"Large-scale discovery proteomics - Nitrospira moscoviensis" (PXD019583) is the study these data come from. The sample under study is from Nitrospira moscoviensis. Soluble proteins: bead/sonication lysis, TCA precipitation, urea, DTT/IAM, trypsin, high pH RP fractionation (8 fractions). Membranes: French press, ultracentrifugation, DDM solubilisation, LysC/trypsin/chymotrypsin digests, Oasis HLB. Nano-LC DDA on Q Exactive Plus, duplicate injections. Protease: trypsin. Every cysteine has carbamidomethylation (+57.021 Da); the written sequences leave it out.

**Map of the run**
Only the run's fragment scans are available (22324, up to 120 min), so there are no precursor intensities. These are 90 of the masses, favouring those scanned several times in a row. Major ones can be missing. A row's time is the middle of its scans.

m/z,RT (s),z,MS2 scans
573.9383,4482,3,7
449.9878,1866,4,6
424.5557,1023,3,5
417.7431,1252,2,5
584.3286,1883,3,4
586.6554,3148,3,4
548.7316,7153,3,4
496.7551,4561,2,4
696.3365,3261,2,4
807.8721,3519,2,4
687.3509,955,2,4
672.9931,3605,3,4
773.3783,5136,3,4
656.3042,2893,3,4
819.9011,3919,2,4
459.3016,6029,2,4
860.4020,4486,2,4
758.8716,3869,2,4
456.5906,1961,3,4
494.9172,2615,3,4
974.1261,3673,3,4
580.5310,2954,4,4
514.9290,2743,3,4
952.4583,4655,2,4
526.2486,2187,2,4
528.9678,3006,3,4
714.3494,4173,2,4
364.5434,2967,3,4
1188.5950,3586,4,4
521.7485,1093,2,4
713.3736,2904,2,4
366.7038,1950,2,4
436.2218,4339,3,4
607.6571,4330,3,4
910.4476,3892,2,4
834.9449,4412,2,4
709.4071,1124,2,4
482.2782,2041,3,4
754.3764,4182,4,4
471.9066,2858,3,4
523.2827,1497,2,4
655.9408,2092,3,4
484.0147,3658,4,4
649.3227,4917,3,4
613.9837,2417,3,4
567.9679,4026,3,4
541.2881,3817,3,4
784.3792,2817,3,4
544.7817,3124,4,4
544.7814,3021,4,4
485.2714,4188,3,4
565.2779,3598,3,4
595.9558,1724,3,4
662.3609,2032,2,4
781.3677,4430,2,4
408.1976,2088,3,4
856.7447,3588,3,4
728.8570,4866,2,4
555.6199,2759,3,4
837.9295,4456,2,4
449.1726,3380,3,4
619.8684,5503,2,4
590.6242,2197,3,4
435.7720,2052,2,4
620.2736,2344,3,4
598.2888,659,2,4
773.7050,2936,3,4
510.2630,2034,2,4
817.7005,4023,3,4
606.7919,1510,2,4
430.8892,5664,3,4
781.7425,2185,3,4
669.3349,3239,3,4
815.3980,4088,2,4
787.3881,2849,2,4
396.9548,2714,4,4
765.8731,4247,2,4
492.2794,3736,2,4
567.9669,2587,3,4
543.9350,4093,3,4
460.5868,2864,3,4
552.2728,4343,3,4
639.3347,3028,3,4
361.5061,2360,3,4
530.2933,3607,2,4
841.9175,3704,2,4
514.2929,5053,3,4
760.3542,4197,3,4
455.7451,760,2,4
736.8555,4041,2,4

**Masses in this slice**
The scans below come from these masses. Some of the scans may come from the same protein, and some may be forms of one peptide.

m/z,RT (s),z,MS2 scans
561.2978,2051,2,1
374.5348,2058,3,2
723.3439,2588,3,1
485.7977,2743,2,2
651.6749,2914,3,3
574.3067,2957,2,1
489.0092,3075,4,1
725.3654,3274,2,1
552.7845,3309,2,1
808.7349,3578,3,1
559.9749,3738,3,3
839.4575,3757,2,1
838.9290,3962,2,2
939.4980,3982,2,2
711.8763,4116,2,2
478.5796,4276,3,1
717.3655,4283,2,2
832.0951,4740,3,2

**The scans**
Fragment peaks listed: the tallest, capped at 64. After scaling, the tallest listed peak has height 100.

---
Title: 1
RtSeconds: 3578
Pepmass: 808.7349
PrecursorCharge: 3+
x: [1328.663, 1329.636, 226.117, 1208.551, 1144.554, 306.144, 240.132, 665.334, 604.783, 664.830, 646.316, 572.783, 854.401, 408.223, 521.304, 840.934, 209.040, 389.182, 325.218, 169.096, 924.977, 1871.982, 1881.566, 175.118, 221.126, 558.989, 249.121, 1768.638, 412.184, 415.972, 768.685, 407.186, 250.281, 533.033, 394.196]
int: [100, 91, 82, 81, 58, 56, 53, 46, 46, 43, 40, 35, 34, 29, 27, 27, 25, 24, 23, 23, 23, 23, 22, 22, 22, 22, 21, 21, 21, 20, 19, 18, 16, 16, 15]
Assignments:
y1 175.12
y6 646.32
y8 854.40
y12 1328.66
y12²⁺ 664.83
y16²⁺ 840.93
y18²⁺ 924.98
APA internal 240.13
PAPAA internal 408.22
PAPAAI internal 521.30
y12²⁺ isotope 665.33
ID: YGEPQPAPAAIPYTIHAPTSGER with an M+1 precursor (confidence 90%)
Source protein: Putative Transcriptional regulator, AsnC family (Modular protein) (NITMOv2_1166, A0A0K2GAG5)

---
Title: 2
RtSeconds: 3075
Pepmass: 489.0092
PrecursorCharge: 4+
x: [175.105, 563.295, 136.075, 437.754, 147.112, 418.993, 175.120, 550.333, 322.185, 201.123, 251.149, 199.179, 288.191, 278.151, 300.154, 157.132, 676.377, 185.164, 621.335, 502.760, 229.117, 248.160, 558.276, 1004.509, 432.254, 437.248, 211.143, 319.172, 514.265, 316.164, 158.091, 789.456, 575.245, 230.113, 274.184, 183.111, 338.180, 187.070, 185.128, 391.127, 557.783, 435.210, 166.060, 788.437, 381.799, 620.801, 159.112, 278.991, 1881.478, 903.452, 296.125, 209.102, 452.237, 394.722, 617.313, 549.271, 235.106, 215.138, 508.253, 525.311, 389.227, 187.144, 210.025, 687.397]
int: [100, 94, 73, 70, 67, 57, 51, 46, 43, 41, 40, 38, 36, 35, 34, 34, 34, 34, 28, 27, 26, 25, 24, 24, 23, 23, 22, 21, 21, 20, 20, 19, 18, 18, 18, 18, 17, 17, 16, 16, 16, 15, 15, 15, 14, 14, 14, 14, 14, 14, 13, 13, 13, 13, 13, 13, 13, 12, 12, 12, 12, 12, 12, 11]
Assignments:
y1 175.12
y2 338.18
y3 437.25
y4 550.33
y5 687.40
y6 788.44
y6²⁺ 394.72
y7 903.45
y7²⁺ 452.24
y8 1004.51
y8²⁺ 502.76
y10²⁺ 617.31
b2 251.15
b3 322.19
b6 621.34
y1-NH3 158.09
y9-H2O²⁺ 557.78
y9-NH3²⁺ 558.28
IEG internal 300.15
immonium Y 136.08
ID: IHAIEGVTQTDTHLVYR (confidence 99%)
Source protein: Putative Transcriptional regulator, AsnC family (Modular protein) (NITMOv2_1166, A0A0K2GAG5)

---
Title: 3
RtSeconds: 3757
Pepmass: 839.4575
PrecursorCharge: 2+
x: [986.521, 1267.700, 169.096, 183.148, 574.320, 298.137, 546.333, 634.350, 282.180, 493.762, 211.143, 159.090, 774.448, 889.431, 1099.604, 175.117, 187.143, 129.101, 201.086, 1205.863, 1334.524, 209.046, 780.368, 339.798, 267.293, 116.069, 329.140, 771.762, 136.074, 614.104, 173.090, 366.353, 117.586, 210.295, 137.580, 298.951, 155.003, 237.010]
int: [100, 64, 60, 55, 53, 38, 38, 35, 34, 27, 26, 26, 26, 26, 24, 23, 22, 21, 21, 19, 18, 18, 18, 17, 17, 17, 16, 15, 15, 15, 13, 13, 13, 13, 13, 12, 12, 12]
Assignments:
y1 175.12
y5 546.33
y7 774.45
y9 986.52
y9²⁺ 493.76
y10 1099.60
y12 1267.70
y12²⁺ 634.35
b2 201.09
b3 298.14
a2 173.09
PA internal 169.10
PL-CO internal 183.15
PL internal 211.14
LPA internal 282.18
ID: AEPLPALPDLDSGKVR (confidence 99%)
Source protein: Uncharacterized protein (NITMOv2_0316, A0A0K2G7A8)

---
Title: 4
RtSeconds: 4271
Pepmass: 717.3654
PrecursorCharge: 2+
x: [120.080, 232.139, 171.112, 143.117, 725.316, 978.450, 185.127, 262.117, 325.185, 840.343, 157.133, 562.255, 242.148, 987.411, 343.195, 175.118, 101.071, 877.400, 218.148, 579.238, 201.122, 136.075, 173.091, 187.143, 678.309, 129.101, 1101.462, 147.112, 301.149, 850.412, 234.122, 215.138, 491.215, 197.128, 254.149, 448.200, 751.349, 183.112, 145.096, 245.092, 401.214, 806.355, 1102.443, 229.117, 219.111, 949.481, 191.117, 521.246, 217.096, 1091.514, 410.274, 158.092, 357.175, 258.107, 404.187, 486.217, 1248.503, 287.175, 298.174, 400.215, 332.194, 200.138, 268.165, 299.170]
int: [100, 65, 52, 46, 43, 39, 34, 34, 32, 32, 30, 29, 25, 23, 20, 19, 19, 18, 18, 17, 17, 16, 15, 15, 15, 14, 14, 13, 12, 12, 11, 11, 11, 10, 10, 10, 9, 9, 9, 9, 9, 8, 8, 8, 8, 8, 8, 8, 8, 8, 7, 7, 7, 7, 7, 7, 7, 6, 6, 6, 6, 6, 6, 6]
Assignments:
y1 147.11
y2 218.15
y4 448.20
y5 579.24
y6 678.31
y8 877.40
y9 978.45
b2 171.11
b3 242.15
b4 343.20
y1-H2O 129.10
y2-H2O 200.14
y2-NH3 201.12
b4-H2O 325.19
a2 143.12
AQV internal 299.17
TAQ internal 301.15
TAQV internal 400.22
immonium Q 101.07
ID: GLATITAQVMDDAK (confidence 99%)
Source protein: Light-independent protochlorophyllide reductase subunit B-like C-terminal domain-containing protein (NITMOv2_0340, A0A0K2G743)
Probable co-eluting peptide: LAFNFDYASGDGR, charge 2, m/z 716.82; its peaks: y1 175.12, b2 185.13, y2 232.14, b3 332.19, y4 404.19, y5 491.22, y6 562.26, y7 725.32, y8 840.34, y9 987.41

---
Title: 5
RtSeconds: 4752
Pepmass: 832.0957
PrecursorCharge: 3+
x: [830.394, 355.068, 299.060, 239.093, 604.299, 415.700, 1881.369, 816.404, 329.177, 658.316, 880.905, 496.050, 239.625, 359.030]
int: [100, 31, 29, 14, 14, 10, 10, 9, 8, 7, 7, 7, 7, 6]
Assignments:
y6 604.30
y8 830.39
y8²⁺ 415.70
b4 329.18
ID: AGVTALAITDHDITTAIPEATEAGR (confidence 60%)
Source protein: Phosphoesterase (trpH, A0A0K2GB99), if the peptide is right

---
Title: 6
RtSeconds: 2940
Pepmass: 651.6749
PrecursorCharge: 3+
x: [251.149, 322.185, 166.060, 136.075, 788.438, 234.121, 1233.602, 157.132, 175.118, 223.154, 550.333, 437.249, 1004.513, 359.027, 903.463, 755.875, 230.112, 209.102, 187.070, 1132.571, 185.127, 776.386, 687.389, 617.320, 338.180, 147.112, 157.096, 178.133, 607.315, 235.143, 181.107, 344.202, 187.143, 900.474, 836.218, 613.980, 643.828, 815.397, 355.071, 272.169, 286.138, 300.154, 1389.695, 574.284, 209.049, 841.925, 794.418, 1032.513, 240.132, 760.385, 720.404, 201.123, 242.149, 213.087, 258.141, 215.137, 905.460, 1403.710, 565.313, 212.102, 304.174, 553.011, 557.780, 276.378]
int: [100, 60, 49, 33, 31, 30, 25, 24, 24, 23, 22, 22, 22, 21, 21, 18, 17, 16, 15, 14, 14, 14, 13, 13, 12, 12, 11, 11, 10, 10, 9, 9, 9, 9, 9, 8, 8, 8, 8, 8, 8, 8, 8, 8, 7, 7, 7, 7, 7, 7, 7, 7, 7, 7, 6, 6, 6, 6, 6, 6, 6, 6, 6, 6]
Same neutral mass as scan 2, in a different charge state, but 2 min earlier. Recurring here: scan 2's y2, y3, y4, y5, y6, y7, y8 and y10²⁺.
Assignments:
y1 175.12
y2 338.18
y3 437.25
y4 550.33
y5 687.39
y5²⁺ 344.20
y6 788.44
y7 903.46
y8 1004.51
y9 1132.57
y10 1233.60
y10²⁺ 617.32
y12 1389.70
y16³⁺ 613.98
b2 251.15
b3 322.19
b7 720.40
y9-H2O²⁺ 557.78
b3-H2O 304.17
b11-H2O²⁺ 574.28
a2 223.15
GV internal 157.10
AI-CO internal 157.13
HA-CO internal 181.11
AI internal 185.13
EG internal 187.07
VT internal 201.12
HA internal 209.10
TQ-H2O internal 212.10
TQ internal 230.11
GVT-H2O internal 240.13
GVT internal 258.14
EGV internal 286.14
IEG internal 300.15
immonium Y 136.08
ID: IHAIEGVTQTDTHLVYR (confidence 99%)
Source protein: Putative Transcriptional regulator, AsnC family (Modular protein) (NITMOv2_1166, A0A0K2GAG5)

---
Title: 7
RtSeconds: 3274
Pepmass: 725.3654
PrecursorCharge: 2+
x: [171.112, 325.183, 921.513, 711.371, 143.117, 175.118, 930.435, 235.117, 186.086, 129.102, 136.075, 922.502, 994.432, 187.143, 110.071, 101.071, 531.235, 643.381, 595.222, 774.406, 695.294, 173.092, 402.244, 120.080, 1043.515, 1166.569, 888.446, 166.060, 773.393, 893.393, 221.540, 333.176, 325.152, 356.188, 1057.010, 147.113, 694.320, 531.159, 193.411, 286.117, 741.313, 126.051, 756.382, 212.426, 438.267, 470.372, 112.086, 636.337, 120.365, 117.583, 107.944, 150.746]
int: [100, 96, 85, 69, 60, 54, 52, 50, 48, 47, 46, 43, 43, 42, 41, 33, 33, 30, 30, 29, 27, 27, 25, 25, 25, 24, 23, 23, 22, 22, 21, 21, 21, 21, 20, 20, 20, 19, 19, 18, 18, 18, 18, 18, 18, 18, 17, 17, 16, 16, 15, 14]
Relative to scan 4, the neutral mass is about 16.00 Da heavier. Shared peaks include scan 4's b2 and y1. Shifted by that mass: scan 4's y6 to 694.32, y8 to 893.39, y9 to 994.43.
Assignments:
y1 147.11
y3 333.18
y6 694.32
y8 893.39
y9 994.43
b2 171.11
y1-H2O 129.10
y5-CH4SO 531.24
b4-H2O 325.18
b5-H2O 438.27
a2 143.12
immonium Q 101.07
ID: GLATITAQVM[+15.9949]DDAK (confidence 90%)
Source protein: Light-independent protochlorophyllide reductase subunit B-like C-terminal domain-containing protein (NITMOv2_0340, A0A0K2G743)

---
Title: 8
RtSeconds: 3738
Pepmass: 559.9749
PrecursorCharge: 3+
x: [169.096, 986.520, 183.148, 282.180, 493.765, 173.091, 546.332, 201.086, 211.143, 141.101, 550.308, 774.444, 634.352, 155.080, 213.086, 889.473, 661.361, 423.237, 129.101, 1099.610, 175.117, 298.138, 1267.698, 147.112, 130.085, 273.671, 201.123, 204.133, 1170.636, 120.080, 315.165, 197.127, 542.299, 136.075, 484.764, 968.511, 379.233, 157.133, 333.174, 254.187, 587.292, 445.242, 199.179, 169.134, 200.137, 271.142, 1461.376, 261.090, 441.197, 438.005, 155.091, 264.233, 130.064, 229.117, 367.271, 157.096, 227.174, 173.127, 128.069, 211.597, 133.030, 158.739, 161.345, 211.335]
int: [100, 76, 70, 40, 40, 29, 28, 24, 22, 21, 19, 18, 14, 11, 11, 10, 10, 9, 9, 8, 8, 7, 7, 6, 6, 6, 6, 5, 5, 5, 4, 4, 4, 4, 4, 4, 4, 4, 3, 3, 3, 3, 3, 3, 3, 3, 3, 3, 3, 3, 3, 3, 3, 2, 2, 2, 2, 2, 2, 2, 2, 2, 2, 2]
The same neutral mass as scan 3, at another charge and at about the same time. Recurring here: scan 3's y1, y5, y7, y9, y9²⁺, y10, y12 and y12²⁺.
Assignments:
y1 175.12
y5 546.33
y5²⁺ 273.67
y6 661.36
y7 774.44
y8 889.47
y8²⁺ 445.24
y9 986.52
y9²⁺ 493.77
y10 1099.61
y10²⁺ 550.31
y11 1170.64
y12 1267.70
y12²⁺ 634.35
b2 201.09
b3 298.14
y9-H2O 968.51
y9-H2O²⁺ 484.76
a2 173.09
PA-CO internal 141.10
PA internal 169.10
PL-CO internal 183.15
DL-CO internal 201.12
PL internal 211.14
PD internal 213.09
DL internal 229.12
LPA internal 282.18
PLPA internal 379.23
PDLD internal 441.20
ID: AEPLPALPDLDSGKVR (confidence 99%)
Source protein: Uncharacterized protein (NITMOv2_0316, A0A0K2G7A8)

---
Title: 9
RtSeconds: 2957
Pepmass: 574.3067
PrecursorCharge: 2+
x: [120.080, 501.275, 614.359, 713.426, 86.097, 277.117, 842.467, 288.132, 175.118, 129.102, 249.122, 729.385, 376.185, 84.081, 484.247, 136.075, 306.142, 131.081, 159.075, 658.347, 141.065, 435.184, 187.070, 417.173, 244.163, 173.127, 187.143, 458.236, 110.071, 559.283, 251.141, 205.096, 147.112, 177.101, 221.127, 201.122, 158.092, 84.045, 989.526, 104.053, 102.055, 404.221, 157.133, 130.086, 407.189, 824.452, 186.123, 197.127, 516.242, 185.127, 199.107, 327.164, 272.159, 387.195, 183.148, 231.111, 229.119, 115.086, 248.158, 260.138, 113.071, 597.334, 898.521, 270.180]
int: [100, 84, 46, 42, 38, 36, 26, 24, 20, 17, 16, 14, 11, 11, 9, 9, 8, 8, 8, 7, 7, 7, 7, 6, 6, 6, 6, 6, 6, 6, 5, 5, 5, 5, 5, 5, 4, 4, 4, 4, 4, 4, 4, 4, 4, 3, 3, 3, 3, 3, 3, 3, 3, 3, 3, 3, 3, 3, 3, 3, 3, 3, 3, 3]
Assignments:
y1 175.12
y4 404.22
y5 501.28
y5²⁺ 251.14
y6 614.36
y7 713.43
y8 842.47
y9 989.53
b2 159.08
b3 306.14
b4 435.18
y1-NH3 158.09
y4-NH3 387.20
y5-NH3 484.25
y6-NH3 597.33
y8-H2O 824.45
b2-H2O 141.07
b3-H2O 288.13
b4-H2O 417.17
b5-H2O 516.24
a2 131.08
a4 407.19
PT internal 199.11
EV-CO internal 201.12
TF-CO internal 221.13
EV internal 229.12
TF-H2O internal 231.11
TF internal 249.12
FE internal 277.12
PTGA internal 327.16
FEV internal 376.19
immonium E-H2O 84.05
immonium L/I 86.10
immonium E 102.06
immonium F 120.08
ID: GTFEVLPTGAR (confidence 99%)
Source protein: Putative Acyltransferase (NITMOv2_0358, A0A0K2G7E9)

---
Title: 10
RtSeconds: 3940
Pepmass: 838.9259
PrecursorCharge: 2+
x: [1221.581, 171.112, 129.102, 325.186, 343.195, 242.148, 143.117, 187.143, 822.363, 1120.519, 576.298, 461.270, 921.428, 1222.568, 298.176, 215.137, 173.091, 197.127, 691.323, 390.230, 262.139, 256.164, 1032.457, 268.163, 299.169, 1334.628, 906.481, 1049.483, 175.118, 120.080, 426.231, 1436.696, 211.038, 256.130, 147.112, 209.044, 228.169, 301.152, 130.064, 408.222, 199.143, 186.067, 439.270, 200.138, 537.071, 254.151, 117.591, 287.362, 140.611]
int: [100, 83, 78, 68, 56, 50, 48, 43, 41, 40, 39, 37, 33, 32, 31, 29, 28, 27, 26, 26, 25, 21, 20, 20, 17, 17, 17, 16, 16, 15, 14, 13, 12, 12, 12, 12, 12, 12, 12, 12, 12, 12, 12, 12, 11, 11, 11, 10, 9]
Relative to scan 4, the neutral mass is about 243.12 Da heavier. Recurring here: that scan's b2, b3, b4 and y1. Shifted by that mass: scan 4's y2 to 461.27 (y4 here), y4 to 691.32 (y6 here), y5 to 822.36 (y7 here), y6 to 921.43 (y8 here), y8 to 1120.52 (y10 here).
Assignments:
y1 147.11
y2 262.14
y3 390.23
y4 461.27
y5 576.30
y6 691.32
y7 822.36
y8 921.43
y9 1049.48
y10 1120.52
y11 1221.58
b2 171.11
b3 242.15
b4 343.20
y1-H2O 129.10
y9-NH3 1032.46
b4-H2O 325.19
a2 143.12
AT internal 173.09
TI-CO internal 187.14
TI-H2O internal 197.13
AK internal 200.14
TI internal 215.14
AQV internal 299.17
ID: GLATITAQVMDDAKDK (confidence 99%)
Source protein: Light-independent protochlorophyllide reductase subunit B-like C-terminal domain-containing protein (NITMOv2_0340, A0A0K2G743)

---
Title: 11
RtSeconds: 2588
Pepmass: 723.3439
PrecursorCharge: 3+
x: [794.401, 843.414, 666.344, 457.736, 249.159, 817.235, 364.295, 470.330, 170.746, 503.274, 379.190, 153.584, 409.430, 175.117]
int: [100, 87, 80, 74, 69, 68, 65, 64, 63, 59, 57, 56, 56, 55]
Assignments:
y4 503.27
y5 666.34
y7 794.40
b8 843.41
b9²⁺ 457.74
ID: GTLKDEAQAGAGQM[+15.9949]GAYLNEK (confidence 90%)
Source protein: Light-independent protochlorophyllide reductase subunit B-like C-terminal domain-containing protein (NITMOv2_0340, A0A0K2G743)

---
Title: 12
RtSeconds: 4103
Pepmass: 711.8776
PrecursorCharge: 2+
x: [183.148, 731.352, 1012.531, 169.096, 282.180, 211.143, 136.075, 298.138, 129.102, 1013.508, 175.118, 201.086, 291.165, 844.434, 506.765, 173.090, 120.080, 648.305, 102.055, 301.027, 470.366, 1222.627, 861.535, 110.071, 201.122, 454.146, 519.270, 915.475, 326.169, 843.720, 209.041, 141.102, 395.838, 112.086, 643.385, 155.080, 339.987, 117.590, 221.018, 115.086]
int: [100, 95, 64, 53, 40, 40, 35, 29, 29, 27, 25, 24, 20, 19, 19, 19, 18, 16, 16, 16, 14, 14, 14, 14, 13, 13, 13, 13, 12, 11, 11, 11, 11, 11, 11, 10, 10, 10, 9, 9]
Relative to scan 3, the neutral mass is about 255.16 Da lighter. The peaks in common include that scan's b2 and b3. Shifted by that mass, divided by the ion's charge: that scan's y5 to 291.17 (y3 here), y9 to 731.35 (y7 here), y10 to 844.43 (y8 here), y12 to 1012.53 (y10 here), y12²⁺ to 506.77 (y10²⁺ here).
Assignments:
y3 291.17
y5 519.27
y7 731.35
y8 844.43
y9 915.48
y10 1012.53
y10²⁺ 506.77
b2 201.09
b3 298.14
y1-H2O 129.10
a2 173.09
LPA internal 282.18
LPD internal 326.17
immonium E 102.06
ID: AEPLPALPDLDSGK (confidence 90%)
Source protein: Uncharacterized protein (NITMOv2_0316, A0A0K2G7A8)

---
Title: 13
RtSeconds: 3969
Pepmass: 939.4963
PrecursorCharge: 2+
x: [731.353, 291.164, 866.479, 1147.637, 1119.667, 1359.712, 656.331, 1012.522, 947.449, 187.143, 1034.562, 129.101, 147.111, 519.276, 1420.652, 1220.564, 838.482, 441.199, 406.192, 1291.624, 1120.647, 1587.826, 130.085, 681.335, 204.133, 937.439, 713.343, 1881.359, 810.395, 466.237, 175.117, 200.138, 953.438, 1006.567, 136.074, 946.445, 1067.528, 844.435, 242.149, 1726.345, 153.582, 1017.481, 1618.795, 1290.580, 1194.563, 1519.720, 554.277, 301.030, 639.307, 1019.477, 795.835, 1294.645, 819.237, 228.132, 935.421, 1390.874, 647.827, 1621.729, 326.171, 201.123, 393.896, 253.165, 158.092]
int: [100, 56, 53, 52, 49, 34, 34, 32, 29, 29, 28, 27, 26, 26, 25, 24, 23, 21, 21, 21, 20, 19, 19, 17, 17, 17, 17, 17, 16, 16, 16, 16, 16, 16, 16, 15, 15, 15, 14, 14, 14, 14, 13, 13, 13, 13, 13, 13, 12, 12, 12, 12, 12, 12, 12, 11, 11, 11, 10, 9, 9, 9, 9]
Relative to scan 12, the neutral mass is about 455.24 Da heavier. Shared peaks include scan 12's y3, y5, y7, y8 and y10. Shifted by that mass: that scan's b2 to 656.33 (b6 here).
Assignments:
y1 147.11
y2 204.13
y3 291.16
y4 406.19
y5 519.28
y7 731.35
y8 844.44
y10 1012.52
b6 656.33
b10 1034.56
b11 1147.64
b13 1359.71
b15 1587.83
y1-H2O 129.10
y1-NH3 130.09
y7-H2O 713.34
b6-NH3 639.31
a10 1006.57
LPD internal 326.17
ID: ALDRAEPLPALPDLDSGK (confidence 99%)
Source protein: Uncharacterized protein (NITMOv2_0316, A0A0K2G7A8)

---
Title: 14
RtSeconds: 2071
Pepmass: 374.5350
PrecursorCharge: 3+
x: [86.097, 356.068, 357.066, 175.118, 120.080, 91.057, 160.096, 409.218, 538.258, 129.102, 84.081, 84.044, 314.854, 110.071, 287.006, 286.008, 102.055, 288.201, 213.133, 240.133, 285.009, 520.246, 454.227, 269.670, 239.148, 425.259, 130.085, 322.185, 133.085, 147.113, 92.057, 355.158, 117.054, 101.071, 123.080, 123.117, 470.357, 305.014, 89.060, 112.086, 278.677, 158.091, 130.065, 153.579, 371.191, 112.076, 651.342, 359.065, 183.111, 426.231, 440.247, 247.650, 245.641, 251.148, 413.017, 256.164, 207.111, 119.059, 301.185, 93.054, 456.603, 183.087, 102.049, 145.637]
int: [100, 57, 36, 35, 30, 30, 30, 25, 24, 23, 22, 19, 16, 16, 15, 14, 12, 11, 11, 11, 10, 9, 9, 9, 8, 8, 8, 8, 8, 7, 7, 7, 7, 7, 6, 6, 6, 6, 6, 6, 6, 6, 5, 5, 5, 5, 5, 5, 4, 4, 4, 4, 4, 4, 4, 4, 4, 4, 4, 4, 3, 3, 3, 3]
Assignments:
y1 175.12
y2 322.19
y3 409.22
y4 538.26
y5 651.34
y1-NH3 158.09
y4-H2O 520.25
b2-H2O 239.15
b2-NH3 240.13
b2-H2O²⁺ 120.08
b3-NH3 355.16
b4-NH3 454.23
a1 101.07
immonium E-H2O 84.04
immonium K-NH3 84.08
immonium L/I 86.10
immonium E 102.06
immonium R-NH3 112.09
ID: QKDVLESFR (confidence 99%)
Source protein: Putative Outer membrane chaperone Skp (Modular protein) (NITMOv2_3539, A0A0K2GG71)

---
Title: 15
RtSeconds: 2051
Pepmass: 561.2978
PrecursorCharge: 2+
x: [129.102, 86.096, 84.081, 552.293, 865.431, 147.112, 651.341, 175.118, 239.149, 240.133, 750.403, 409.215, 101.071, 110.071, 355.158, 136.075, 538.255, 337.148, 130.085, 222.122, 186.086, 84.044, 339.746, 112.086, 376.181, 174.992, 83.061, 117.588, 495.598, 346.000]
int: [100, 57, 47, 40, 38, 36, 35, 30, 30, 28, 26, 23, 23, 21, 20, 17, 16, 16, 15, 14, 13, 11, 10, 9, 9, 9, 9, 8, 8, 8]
The same neutral mass as scan 14, at another charge and at about the same time. Shared peaks include scan 14's y1, y3, y4 and y5.
Assignments:
y1 175.12
y3 409.22
y4 538.26
y5 651.34
y6 750.40
y7 865.43
b2-H2O 239.15
b2-NH3 240.13
b3-NH3 355.16
a1 101.07
precursor-H2O²⁺ 552.29
immonium E-H2O 84.04
immonium K-NH3 84.08
immonium L/I 86.10
immonium R-NH3 112.09
ID: QKDVLESFR (confidence 99%)
Source protein: Putative Outer membrane chaperone Skp (Modular protein) (NITMOv2_3539, A0A0K2GG71)

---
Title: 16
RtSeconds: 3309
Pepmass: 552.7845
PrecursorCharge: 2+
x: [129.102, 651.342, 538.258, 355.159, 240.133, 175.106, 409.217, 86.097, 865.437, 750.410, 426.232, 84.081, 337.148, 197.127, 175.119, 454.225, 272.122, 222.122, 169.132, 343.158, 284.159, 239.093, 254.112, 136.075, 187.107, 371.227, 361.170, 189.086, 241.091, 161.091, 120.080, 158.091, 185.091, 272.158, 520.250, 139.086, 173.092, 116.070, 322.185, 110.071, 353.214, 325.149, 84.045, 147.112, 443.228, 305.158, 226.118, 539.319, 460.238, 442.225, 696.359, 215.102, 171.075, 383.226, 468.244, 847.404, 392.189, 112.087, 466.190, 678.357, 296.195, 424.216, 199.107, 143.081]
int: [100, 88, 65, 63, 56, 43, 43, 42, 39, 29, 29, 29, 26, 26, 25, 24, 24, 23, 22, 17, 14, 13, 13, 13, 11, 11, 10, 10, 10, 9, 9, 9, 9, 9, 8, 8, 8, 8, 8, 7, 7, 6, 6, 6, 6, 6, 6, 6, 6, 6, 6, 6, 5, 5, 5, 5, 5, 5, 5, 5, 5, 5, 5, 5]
Relative to scan 15, the neutral mass is about 17.03 Da lighter. Shared peaks include scan 15's y1, y3, y4, y5, y6 and y7.
Assignments:
y1 175.12
y2 322.19
y3 409.22
y4 538.26
y5 651.34
y6 750.41
y7 865.44
b2 240.13
b3 355.16
b4 454.23
b5²⁺ 284.16
y1-NH3 158.09
y2-NH3 305.16
y3-NH3 392.19
y4-H2O 520.25
y7-H2O²⁺ 424.22
b2-H2O 222.12
b3-H2O 337.15
a1 84.05
a4 426.23
DV-CO internal 187.11
DV internal 215.10
immonium K-NH3 84.08
immonium L/I 86.10
immonium R-NH3 112.09
immonium F 120.08
ID: [-17.0265]-QKDVLESFR (confidence 99%)
Source protein: Putative Outer membrane chaperone Skp (Modular protein) (NITMOv2_3539, A0A0K2GG71)

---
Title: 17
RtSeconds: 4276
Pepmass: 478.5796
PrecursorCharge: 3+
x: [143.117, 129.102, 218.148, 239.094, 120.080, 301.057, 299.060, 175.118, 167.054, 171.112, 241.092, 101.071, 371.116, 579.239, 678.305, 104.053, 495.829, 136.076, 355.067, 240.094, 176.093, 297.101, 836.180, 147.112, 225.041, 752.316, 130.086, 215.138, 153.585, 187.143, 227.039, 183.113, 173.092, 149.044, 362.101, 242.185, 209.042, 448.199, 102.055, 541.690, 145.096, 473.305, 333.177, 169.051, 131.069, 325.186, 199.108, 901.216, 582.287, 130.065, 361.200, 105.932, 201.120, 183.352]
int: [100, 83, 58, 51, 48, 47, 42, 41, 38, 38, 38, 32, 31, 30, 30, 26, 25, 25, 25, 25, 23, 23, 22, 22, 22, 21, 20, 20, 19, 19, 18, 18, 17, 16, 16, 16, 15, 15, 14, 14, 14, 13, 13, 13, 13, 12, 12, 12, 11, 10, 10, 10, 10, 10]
The same neutral mass as scan 4, at another charge and at about the same time. The peaks in common include scan 4's b2, y1, y2, y4, y5 and y6.
Assignments:
y1 147.11
y2 218.15
y3 333.18
y4 448.20
y5 579.24
y6 678.31
b2 171.11
y1-H2O 129.10
y1-NH3 130.09
y2-NH3 201.12
b4-H2O 325.19
a2 143.12
MDD internal 362.10
immonium Q 101.07
immonium M 104.05
ID: GLATITAQVMDDAK (confidence 99%)
Source protein: Light-independent protochlorophyllide reductase subunit B-like C-terminal domain-containing protein (NITMOv2_0340, A0A0K2G743)

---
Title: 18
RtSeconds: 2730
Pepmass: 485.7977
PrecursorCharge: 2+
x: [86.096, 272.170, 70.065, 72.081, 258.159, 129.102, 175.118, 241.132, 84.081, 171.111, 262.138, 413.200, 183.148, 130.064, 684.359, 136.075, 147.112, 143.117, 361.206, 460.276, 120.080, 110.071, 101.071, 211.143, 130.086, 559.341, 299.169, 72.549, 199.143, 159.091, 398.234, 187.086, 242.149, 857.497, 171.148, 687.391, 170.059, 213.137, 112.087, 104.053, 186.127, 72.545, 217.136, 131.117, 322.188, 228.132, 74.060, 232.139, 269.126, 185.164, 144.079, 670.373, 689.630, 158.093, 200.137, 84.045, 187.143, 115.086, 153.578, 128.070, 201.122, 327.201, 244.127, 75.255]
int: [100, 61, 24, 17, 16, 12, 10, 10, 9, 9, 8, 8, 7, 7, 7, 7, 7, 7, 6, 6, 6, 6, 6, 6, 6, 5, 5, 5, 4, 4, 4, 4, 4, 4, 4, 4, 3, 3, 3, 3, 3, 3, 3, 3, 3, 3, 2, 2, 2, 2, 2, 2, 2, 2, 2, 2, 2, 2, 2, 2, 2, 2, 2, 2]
Assignments:
y1 147.11
y2 262.14
y3 361.21
y4 460.28
y5 559.34
y8 857.50
b2 171.11
y1-H2O 129.10
y1-NH3 130.09
y2-H2O 244.13
y6-NH3 670.37
a2 143.12
GLQ internal 299.17
QVV internal 327.20
GLQV internal 398.23
immonium V 72.08
immonium Q-NH3 84.05
immonium K-NH3 84.08
immonium L/I 86.10
immonium Q 101.07
ID: LGLQVVVDK (confidence 99%)
Source protein: Putative Outer membrane chaperone Skp (Modular protein) (NITMOv2_3539, A0A0K2GG71)

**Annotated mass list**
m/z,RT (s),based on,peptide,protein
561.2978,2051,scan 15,QKDVLESFR,Putative Outer membrane chaperone Skp (Modular protein) (A0A0K2GG71)
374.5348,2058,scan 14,QKDVLESFR,Putative Outer membrane chaperone Skp (Modular protein) (A0A0K2GG71)
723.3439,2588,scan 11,GTLKDEAQAGAGQM[+15.9949]GAYLNEK,Light-independent protochlorophyllide reductase subunit B-like C-terminal domain-containing protein (A0A0K2G743)
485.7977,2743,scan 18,LGLQVVVDK,Putative Outer membrane chaperone Skp (Modular protein) (A0A0K2GG71)
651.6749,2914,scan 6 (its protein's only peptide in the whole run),IHAIEGVTQTDTHLVYR,"Putative Transcriptional regulator, AsnC family (Modular protein) (A0A0K2GAG5) (rests on one peptide)"
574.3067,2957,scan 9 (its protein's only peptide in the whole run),GTFEVLPTGAR,Putative Acyltransferase (A0A0K2G7E9) (rests on one peptide)
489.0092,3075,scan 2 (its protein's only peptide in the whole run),IHAIEGVTQTDTHLVYR,"Putative Transcriptional regulator, AsnC family (Modular protein) (A0A0K2GAG5) (rests on one peptide)"
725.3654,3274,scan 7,GLATITAQVM[+15.9949]DDAK,Light-independent protochlorophyllide reductase subunit B-like C-terminal domain-containing protein (A0A0K2G743)
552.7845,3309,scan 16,[-17.0265]-QKDVLESFR,Putative Outer membrane chaperone Skp (Modular protein) (A0A0K2GG71)
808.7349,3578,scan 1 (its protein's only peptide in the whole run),YGEPQPAPAAIPYTIHAPTSGER with an M+1 precursor,"Putative Transcriptional regulator, AsnC family (Modular protein) (A0A0K2GAG5) (rests on one peptide)"
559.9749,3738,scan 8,AEPLPALPDLDSGKVR,Uncharacterized protein (A0A0K2G7A8)
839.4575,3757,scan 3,AEPLPALPDLDSGKVR,Uncharacterized protein (A0A0K2G7A8)
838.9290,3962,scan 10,GLATITAQVMDDAKDK,Light-independent protochlorophyllide reductase subunit B-like C-terminal domain-containing protein (A0A0K2G743)
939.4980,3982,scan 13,ALDRAEPLPALPDLDSGK,Uncharacterized protein (A0A0K2G7A8)
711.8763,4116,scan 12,AEPLPALPDLDSGK,Uncharacterized protein (A0A0K2G7A8)
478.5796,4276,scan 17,GLATITAQVMDDAK,Light-independent protochlorophyllide reductase subunit B-like C-terminal domain-containing protein (A0A0K2G743)
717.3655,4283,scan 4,GLATITAQVMDDAK,Light-independent protochlorophyllide reductase subunit B-like C-terminal domain-containing protein (A0A0K2G743)
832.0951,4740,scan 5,AGVTALAITDHDITTAIPEATEAGR (uncertain),"trpH, if the peptide is right"

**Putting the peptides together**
- Scans 1, 2 and 6: 2 peptides of Putative Transcriptional regulator, AsnC family (Modular protein) (NITMOv2_1166, A0A0K2GAG5). These scans cover residues 31-53 and 115-131 of its 138 residues.
- Scans 3, 8, 12 and 13: 3 peptides of Uncharacterized protein (NITMOv2_0316, A0A0K2G7A8). These scans cover residues 35-54 of its 125 residues.
- Scans 4, 7, 10, 11 and 17: 3 peptides of Light-independent protochlorophyllide reductase subunit B-like C-terminal domain-containing protein (NITMOv2_0340, A0A0K2G743). These scans cover residues 72-92 and 230-245 of its 250 residues.
- Scans 14, 15, 16 and 18: 2 peptides of Putative Outer membrane chaperone Skp (Modular protein) (NITMOv2_3539, A0A0K2GG71). These scans cover residues 179-187 and 201-209 of its 237 residues.